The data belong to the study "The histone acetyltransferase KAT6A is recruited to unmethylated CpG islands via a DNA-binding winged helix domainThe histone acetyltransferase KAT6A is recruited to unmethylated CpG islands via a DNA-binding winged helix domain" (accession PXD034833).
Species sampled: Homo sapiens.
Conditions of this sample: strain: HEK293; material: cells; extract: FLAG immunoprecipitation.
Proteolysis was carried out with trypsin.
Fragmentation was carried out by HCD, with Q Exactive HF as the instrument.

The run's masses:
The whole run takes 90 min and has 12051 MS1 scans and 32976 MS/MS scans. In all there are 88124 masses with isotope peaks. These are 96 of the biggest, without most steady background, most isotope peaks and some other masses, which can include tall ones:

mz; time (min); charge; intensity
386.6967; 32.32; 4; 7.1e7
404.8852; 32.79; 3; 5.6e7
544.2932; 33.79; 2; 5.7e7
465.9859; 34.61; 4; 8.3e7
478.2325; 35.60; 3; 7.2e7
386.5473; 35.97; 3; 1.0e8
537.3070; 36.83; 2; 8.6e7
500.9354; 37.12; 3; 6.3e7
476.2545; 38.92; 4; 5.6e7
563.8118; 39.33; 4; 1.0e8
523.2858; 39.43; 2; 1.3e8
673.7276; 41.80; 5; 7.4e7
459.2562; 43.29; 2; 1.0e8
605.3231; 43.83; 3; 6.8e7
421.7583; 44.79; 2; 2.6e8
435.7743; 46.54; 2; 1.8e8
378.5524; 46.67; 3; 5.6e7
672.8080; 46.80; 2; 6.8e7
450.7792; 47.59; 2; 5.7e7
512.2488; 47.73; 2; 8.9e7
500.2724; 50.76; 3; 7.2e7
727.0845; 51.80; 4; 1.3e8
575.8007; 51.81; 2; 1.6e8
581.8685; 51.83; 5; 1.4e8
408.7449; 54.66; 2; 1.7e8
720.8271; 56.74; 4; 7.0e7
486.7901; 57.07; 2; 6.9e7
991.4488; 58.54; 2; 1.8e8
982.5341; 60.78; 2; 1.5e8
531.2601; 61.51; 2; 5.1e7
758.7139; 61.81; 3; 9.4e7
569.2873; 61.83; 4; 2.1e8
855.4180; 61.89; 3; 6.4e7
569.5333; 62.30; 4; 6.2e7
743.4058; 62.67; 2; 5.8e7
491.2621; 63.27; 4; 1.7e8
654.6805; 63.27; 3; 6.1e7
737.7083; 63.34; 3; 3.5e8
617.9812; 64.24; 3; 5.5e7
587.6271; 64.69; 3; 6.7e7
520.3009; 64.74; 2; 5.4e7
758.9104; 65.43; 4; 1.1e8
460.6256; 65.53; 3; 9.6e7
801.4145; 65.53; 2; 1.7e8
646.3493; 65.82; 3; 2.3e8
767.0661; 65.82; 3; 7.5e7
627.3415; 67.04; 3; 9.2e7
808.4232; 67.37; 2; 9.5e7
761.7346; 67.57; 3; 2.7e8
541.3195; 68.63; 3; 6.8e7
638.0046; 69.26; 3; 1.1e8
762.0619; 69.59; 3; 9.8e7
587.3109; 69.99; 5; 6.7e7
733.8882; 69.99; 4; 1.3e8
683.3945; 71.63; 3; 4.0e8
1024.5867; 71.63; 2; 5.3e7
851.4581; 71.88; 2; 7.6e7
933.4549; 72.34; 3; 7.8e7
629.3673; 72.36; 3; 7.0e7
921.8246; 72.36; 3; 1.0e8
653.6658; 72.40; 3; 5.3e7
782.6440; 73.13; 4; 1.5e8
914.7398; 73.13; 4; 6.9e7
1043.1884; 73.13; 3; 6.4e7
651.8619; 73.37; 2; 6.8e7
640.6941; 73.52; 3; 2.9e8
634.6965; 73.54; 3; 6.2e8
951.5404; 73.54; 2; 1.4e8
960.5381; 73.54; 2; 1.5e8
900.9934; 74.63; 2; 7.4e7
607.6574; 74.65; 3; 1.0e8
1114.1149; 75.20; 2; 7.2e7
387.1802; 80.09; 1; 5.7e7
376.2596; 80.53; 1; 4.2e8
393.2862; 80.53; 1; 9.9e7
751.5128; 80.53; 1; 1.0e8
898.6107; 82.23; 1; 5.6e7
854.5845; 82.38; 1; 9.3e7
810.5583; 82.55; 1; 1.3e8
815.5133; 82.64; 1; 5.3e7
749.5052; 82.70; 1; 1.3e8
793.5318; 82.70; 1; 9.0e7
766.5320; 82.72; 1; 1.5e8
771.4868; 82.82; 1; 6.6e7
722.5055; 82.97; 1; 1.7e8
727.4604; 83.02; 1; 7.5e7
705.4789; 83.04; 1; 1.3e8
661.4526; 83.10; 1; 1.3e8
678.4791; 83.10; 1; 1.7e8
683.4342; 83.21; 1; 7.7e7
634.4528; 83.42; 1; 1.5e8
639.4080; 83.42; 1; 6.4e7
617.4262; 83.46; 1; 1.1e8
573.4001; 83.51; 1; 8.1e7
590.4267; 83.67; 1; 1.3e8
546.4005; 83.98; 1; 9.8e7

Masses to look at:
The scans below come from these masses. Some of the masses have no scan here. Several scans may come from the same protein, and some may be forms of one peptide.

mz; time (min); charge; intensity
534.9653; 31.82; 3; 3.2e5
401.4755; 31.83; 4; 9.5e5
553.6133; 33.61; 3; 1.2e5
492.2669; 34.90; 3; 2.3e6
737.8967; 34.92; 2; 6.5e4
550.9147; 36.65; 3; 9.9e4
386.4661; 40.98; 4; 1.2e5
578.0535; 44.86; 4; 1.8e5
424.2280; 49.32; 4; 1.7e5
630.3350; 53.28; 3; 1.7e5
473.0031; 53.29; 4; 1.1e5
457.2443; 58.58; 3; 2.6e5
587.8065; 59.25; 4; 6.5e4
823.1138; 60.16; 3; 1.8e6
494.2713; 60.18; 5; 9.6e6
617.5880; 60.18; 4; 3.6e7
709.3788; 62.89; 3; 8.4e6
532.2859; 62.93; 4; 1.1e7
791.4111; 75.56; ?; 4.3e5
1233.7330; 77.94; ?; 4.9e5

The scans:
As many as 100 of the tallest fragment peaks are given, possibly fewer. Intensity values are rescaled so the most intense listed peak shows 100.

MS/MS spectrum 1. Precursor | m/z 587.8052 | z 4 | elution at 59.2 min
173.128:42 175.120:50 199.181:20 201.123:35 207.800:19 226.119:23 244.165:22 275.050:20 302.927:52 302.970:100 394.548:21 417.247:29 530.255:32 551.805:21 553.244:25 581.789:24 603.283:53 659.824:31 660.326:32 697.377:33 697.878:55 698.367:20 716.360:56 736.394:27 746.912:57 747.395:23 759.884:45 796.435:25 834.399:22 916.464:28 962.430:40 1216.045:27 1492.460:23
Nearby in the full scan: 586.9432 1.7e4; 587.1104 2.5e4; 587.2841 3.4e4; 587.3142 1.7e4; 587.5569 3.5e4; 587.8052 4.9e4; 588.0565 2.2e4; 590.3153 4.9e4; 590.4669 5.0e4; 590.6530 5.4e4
Best match: SVKQASDLSLIDKESDDVLER with an M+1 precursor
Reliability: 0.90
Source protein: Transcription initiation factor TFIID subunit 5 (TAF5, Q15542)
Assignments:
ion	m/z
y(1)	175.120
y(3)	417.247
y(8)	962.430
y(10)^2	603.283
y(11)^2	659.824
y(13)^2	759.884
b(7)	716.360
b(9)	916.464
y(11)^2 M+1	660.326

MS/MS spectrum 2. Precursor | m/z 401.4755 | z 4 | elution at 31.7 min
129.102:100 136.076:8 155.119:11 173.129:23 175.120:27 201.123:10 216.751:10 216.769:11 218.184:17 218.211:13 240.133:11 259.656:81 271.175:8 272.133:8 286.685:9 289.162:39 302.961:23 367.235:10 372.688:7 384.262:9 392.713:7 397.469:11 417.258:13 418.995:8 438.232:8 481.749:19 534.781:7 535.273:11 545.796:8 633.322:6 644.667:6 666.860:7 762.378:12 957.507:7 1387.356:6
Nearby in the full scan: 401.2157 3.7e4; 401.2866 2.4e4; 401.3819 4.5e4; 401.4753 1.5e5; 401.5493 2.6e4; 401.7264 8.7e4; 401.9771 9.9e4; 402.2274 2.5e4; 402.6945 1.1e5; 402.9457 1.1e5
Best match: KAALEKSLEDTKNR
Reliability: 0.99
Source protein: Keratin, type I cytoskeletal 9 (KRT9, P35527) (or a close relative), a common contaminant
Assignments:
ion	m/z
y(1)	175.120
y(2)	289.162
y(3)	417.258
y(4)^2	259.656
y(6)	762.378
y(7)^2	438.232
y(8)^2	481.749
y(9)^2	545.796
y(11)^2	666.860
b(3)	271.175
b(4)	384.262
y(2)-17	272.133
y(6)-18^2	372.688
b(4)-17	367.235
b(10)-17^2	534.781
int. SL-28	173.129
int. SL	201.123

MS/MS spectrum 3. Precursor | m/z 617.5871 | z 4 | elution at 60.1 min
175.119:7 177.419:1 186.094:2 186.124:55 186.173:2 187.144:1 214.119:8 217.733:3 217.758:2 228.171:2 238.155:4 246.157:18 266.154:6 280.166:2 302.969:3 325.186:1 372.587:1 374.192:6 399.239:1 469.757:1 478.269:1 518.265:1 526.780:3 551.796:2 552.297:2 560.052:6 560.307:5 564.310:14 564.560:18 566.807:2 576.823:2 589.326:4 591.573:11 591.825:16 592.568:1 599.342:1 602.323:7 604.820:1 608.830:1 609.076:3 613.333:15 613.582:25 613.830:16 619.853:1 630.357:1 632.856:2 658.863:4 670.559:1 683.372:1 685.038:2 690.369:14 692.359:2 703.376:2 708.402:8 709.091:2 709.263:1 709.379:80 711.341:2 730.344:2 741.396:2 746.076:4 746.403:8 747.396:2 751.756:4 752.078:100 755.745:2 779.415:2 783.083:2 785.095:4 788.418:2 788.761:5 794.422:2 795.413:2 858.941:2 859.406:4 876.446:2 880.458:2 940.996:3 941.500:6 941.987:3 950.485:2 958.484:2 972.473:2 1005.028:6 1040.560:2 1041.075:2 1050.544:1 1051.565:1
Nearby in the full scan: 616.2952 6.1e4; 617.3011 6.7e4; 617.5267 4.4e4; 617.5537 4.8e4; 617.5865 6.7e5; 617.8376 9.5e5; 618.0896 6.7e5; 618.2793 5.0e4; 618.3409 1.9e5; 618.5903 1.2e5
Best match: NVKGPVREGDVLTLLESEREAR
Reliability: 0.99
Source protein: Small ribosomal subunit protein eS28 (RPS28, P62857)
Assignments:
ion	m/z
y(1)	175.119
y(2)	246.157
y(4)^2	266.154
y(6)^2	374.192
y(9)^2	551.796
y(10)^2	602.323
y(11)^2	658.863
y(12)^2	708.402
y(14)^2	794.422
y(15)^2	858.941
y(18)^3	690.369
y(19)^3	709.379
y(20)^3	752.078
y(20)^4	564.310
y(21)^3	785.095
b(2)	214.119
b(4)	399.239
b(10)^2	526.780
b(12)^2	632.856
b(13)^2	683.372
b(20)^3	741.396
y(6)-17	730.344
y(8)-17	972.473
b(3)-17	325.186
b(10)-17^2	518.265
a(2)	186.124
p-17^4	613.333
int. VK	228.171
y(9)^2 M+1	552.297
y(20)^4 M+1	564.560
p-17^4 M+1	613.582
p-17^4 M+2	613.830

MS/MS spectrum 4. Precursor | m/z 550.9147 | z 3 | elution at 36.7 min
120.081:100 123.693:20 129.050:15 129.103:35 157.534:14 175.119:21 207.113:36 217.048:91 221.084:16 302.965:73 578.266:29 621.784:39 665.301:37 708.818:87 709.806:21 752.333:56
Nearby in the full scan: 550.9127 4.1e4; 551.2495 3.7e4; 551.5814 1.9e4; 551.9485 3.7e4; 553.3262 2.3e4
Best match: FSSSSGYGGGSSRVCGR
Reliability: 0.90
Source protein: Keratin, type I cytoskeletal 9 (KRT9, P35527) (or a close relative), a common contaminant
Assignments:
ion	m/z
y(1)	175.119
y(12)^2	578.266
y(13)^2	621.784
y(14)^2	665.301
y(15)^2	708.818
y(16)^2	752.333
a(2)	207.113
imm(F)	120.081

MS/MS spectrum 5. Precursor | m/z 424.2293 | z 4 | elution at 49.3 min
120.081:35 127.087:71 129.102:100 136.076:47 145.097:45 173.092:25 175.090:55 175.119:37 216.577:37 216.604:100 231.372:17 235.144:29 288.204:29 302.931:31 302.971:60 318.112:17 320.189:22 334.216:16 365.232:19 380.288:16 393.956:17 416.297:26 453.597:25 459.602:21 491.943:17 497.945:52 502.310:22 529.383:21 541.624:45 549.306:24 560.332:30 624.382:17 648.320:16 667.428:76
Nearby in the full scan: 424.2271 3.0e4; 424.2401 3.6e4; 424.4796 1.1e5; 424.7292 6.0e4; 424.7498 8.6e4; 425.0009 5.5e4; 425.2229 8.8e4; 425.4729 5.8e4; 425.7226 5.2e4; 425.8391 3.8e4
Best match: AMDEKKFDEALKLR
Reliability: 0.99
Source protein: ATP-dependent 6-phosphofructokinase, muscle type (PFKM, P08237)
Assignments:
ion	m/z
y(1)	175.119
y(2)	288.204
y(3)	416.297
y(4)	529.383
y(6)^2	365.232
y(9)^2	560.332
y(10)^2	624.382
y(11)^3	459.602
y(12)^3	497.945
y(13)^3	541.624
b(3)	318.112
a(2)	175.090
imm(F)	120.081

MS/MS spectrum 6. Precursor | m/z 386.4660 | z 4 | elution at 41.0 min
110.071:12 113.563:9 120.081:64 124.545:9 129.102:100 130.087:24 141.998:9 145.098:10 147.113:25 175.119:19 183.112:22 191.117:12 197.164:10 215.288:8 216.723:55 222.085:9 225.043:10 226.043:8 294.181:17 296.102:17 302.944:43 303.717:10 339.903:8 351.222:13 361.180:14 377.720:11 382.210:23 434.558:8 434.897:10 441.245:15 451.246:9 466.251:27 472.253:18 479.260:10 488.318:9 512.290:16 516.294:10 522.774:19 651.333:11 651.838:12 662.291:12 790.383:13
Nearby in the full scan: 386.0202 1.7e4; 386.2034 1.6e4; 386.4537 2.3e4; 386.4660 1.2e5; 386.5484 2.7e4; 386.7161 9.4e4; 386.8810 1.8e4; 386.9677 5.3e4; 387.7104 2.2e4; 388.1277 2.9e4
Best match: KIFRDEGGKAFFK
Reliability: 0.99
Source protein: ADP/ATP translocase 3 (SLC25A6, P12236)
Assignments:
ion	m/z
y(1)	147.113
y(2)	294.181
y(3)	441.245
y(4)	512.290
y(7)^2	377.720
y(11)^2	651.333
y(11)^3	434.558
y(12)^3	472.253
b(9)^2	516.294
b(12)^3	466.251
y(1)-18	129.102
y(1)-17	130.087
p-17^4	382.210
imm(F)	120.081
y(11)^3 M+1	434.897
y(11)^2 M+1	651.838

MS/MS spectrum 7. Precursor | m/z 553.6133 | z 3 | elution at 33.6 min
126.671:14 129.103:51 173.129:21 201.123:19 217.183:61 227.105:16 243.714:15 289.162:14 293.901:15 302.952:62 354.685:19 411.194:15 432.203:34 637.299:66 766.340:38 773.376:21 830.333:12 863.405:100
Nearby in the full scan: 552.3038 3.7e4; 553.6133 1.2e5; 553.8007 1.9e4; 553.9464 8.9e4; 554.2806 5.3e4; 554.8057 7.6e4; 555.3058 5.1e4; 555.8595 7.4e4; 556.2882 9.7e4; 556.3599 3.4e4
Best match: LSGKPQNAPEGYQNR
Reliability: 0.90
Source protein: Cell division cycle protein 20 homolog (CDC20, Q12834)
Assignments:
ion	m/z
y(2)	289.162
y(5)	637.299
y(6)	766.340
y(7)	863.405
y(7)^2	432.203
y(14)^2	773.376
b(2)	201.123
b(7)-17^2	354.685
a(2)	173.129
int. PE	227.105

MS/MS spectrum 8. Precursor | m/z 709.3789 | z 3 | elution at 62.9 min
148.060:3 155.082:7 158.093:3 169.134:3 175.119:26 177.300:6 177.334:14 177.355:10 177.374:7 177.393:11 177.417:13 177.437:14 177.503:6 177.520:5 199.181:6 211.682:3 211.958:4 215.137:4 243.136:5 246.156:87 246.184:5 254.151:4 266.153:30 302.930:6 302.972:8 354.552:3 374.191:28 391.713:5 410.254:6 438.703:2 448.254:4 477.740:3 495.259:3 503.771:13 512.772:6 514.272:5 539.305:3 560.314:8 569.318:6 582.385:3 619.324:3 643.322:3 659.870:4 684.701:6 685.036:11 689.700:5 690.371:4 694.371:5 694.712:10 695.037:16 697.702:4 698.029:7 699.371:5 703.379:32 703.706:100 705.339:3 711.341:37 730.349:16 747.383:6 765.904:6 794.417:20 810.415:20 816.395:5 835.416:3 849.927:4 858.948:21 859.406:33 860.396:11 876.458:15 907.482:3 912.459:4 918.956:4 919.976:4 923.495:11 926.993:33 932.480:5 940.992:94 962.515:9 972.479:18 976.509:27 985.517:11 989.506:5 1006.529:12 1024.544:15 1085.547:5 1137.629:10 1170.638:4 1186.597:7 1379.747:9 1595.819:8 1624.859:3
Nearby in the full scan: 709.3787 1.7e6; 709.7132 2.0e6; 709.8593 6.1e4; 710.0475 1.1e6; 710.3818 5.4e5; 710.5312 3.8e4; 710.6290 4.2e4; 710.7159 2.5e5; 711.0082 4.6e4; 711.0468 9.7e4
Compared with scan 3, this peptide measures about 341.20 Da lighter. The peaks in common include that scan's y(1), y(2), y(4)^2, y(6)^2, y(14)^2 and y(15)^2. Moved by the same mass, divided by the ion's charge: that scan's b(13)^2 to 512.772 (b(10)^2 here).
Best match: GPVREGDVLTLLESEREAR
Reliability: 0.99
Source protein: Small ribosomal subunit protein eS28 (RPS28, P62857)
Assignments:
ion	m/z
y(1)	175.119
y(2)	246.156
y(4)^2	266.153
y(6)	747.383
y(6)^2	374.191
y(8)	989.506
y(8)^2	495.259
y(13)^2	765.904
y(14)^2	794.417
y(15)^2	858.948
b(2)	155.082
b(3)	254.151
b(4)	410.254
b(7)	711.341
b(8)	810.415
b(9)	923.495
b(10)	1024.544
b(10)^2	512.772
b(11)	1137.629
b(11)^2	569.318
b(13)	1379.747
b(13)^2	690.371
b(15)	1595.819
b(16)^2	876.458
b(17)^2	940.992
b(18)^2	976.509
y(1)-17	158.093
y(4)-17	514.272
y(5)-17	643.322
y(6)-17	730.349
y(7)-17	859.406
y(8)-17	972.479
y(9)-17	1085.547
y(10)-17	1186.597
y(15)-18^2	849.927
b(10)-18	1006.529
b(10)-18^2	503.771
b(11)-18^2	560.314
b(17)-17^2	932.480
p-18^3	703.379
p-17^3	703.706
int. LT	215.137
int. LE	243.136

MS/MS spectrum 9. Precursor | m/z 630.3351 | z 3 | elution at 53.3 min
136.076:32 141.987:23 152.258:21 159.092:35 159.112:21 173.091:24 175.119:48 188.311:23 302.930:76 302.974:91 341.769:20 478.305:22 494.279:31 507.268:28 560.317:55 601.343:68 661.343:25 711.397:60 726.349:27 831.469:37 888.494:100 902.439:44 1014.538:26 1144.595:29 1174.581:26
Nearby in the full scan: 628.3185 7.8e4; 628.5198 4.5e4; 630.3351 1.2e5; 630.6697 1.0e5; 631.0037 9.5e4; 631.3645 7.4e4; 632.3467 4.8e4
Best match: SKQQIDAMVGSLAGEAKR
Reliability: 0.90
Source protein: Transcription initiation factor TFIID subunit 5 (TAF5, Q15542)
Assignments:
ion	m/z
y(1)	175.119
y(5)	560.317
y(8)	831.469
y(9)	888.494
y(10)^2	494.279
b(8)	902.439

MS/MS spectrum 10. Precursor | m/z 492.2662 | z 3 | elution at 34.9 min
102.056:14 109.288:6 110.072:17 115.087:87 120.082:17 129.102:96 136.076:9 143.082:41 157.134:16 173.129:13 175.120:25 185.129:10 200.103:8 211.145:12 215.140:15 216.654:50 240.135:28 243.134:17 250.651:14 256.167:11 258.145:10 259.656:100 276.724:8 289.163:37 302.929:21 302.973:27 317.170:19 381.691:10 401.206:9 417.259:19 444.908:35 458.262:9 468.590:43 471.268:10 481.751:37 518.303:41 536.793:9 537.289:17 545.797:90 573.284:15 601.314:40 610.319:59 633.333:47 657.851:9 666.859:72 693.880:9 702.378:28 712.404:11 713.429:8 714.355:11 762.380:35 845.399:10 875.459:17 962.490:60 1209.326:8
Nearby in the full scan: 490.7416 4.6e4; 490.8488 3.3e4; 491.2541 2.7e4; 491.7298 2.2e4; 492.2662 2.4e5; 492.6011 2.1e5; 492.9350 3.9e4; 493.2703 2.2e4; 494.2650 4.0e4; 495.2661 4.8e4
Against scan 2, this peptide measures about 128.10 Da lighter. Shared peaks include scan 2's y(1), y(2), y(3), y(4)^2, y(6), y(8)^2, y(9)^2 and y(11)^2. Moved by the same mass: scan 2's b(3) to 143.082 (b(2) here), b(4) to 256.167 (b(3) here).
Best match: AALEKSLEDTKNR
Reliability: 0.99
Source protein: Keratin, type I cytoskeletal 9 (KRT9, P35527) (or a close relative), a common contaminant
Assignments:
ion	m/z
y(1)	175.120
y(2)	289.163
y(3)	417.259
y(4)	518.303
y(4)^2	259.656
y(5)	633.333
y(5)^2	317.170
y(6)	762.380
y(6)^2	381.691
y(7)	875.459
y(8)	962.490
y(8)^2	481.751
y(9)^2	545.797
y(10)^2	610.319
y(11)^2	666.859
y(11)^3	444.908
y(12)^2	702.378
y(12)^3	468.590
b(2)	143.082
b(3)	256.167
b(7)	713.429
y(4)-18^2	250.651
y(9)-18^2	536.793
y(9)-17^2	537.289
y(10)-18^2	601.314
y(11)-18^2	657.851
a(2)	115.087
int. AL-28	157.134
int. AL	185.129
int. LE-28	215.140
int. EK-18	240.135
int. LE	243.134
int. EK	258.145
int. LEKS	458.262
imm(E)	102.056

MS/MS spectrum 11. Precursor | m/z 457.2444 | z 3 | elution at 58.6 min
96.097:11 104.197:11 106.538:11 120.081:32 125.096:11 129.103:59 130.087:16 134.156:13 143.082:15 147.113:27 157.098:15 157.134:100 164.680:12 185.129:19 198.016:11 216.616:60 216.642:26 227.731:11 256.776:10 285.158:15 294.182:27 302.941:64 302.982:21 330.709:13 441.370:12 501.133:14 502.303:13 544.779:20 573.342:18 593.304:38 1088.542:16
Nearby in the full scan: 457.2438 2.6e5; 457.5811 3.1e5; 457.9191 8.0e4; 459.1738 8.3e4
Best match: ALPSMDKYAVFK
Reliability: 0.90
Source protein: Synergin gamma (SYNRG, Q9UMZ2)
Assignments:
ion	m/z
y(1)	147.113
y(2)	294.182
y(9)	1088.542
y(9)^2	544.779
y(10)^2	593.304
b(2)	185.129
y(1)-18	129.103
y(1)-17	130.087
a(2)	157.134
imm(F)	120.081

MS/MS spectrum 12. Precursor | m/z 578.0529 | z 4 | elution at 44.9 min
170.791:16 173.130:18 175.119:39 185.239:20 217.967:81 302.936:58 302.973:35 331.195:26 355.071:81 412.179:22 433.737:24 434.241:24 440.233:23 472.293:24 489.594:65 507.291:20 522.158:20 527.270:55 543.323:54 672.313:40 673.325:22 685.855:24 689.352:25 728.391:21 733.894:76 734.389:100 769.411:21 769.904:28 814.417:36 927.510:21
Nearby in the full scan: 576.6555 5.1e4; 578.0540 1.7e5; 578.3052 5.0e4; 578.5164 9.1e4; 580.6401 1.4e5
Best match: EKADEVVAPGQEKISSLSGAHR with an M+1 precursor
Reliability: 0.85
Source protein: Probable ATP-dependent RNA helicase DHX37 (DHX37, Q8IY37)
Assignments:
ion	m/z
y(1)	175.119
y(4)	440.233
y(5)	527.270
y(8)	814.417
y(9)	927.510
y(14)^2	733.894
y(14)^3	489.594
y(15)^2	769.411
b(6)	672.313

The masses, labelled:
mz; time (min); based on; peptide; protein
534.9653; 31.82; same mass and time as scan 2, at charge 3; KAALEKSLEDTKNR; KRT9 (or a close relative), a contaminant
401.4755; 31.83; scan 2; KAALEKSLEDTKNR; KRT9 (or a close relative), a contaminant
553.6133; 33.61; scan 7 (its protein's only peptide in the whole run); LSGKPQNAPEGYQNR; CDC20 (rests on one peptide)
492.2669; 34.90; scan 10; AALEKSLEDTKNR; KRT9 (or a close relative), a contaminant
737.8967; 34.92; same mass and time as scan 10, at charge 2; AALEKSLEDTKNR; KRT9 (or a close relative), a contaminant
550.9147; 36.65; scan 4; FSSSSGYGGGSSRVCGR; KRT9 (or a close relative), a contaminant
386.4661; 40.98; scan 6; KIFRDEGGKAFFK; SLC25A6
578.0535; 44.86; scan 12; EKADEVVAPGQEKISSLSGAHR with an M+1 precursor; DHX37
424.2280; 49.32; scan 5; AMDEKKFDEALKLR; PFKM
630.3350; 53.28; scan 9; SKQQIDAMVGSLAGEAKR; TAF5
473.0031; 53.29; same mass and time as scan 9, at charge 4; SKQQIDAMVGSLAGEAKR; TAF5
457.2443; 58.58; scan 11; ALPSMDKYAVFK; SYNRG
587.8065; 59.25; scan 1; SVKQASDLSLIDKESDDVLER with an M+1 precursor; TAF5
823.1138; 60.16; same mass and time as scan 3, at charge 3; NVKGPVREGDVLTLLESEREAR; RPS28
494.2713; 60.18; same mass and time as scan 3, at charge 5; NVKGPVREGDVLTLLESEREAR; RPS28
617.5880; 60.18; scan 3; NVKGPVREGDVLTLLESEREAR; RPS28
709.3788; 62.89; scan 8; GPVREGDVLTLLESEREAR; RPS28
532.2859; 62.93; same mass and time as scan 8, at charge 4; GPVREGDVLTLLESEREAR; RPS28
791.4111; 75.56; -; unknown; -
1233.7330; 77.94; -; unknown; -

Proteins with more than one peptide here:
- Scans 1 and 9: 2 peptides of Transcription initiation factor TFIID subunit 5 (TAF5, Q15542). These scans cover residues 348-365 and 506-526 of its 800 residues.
- Scans 2, 4 and 10: 3 peptides of Keratin, type I cytoskeletal 9 (KRT9, P35527), a common contaminant. These scans cover residues 47-63 and 391-404 of its 623 residues.
- Scans 3 and 8: 2 peptides of Small ribosomal subunit protein eS28 (RPS28, P62857). These scans cover residues 45-66 of its 69 residues.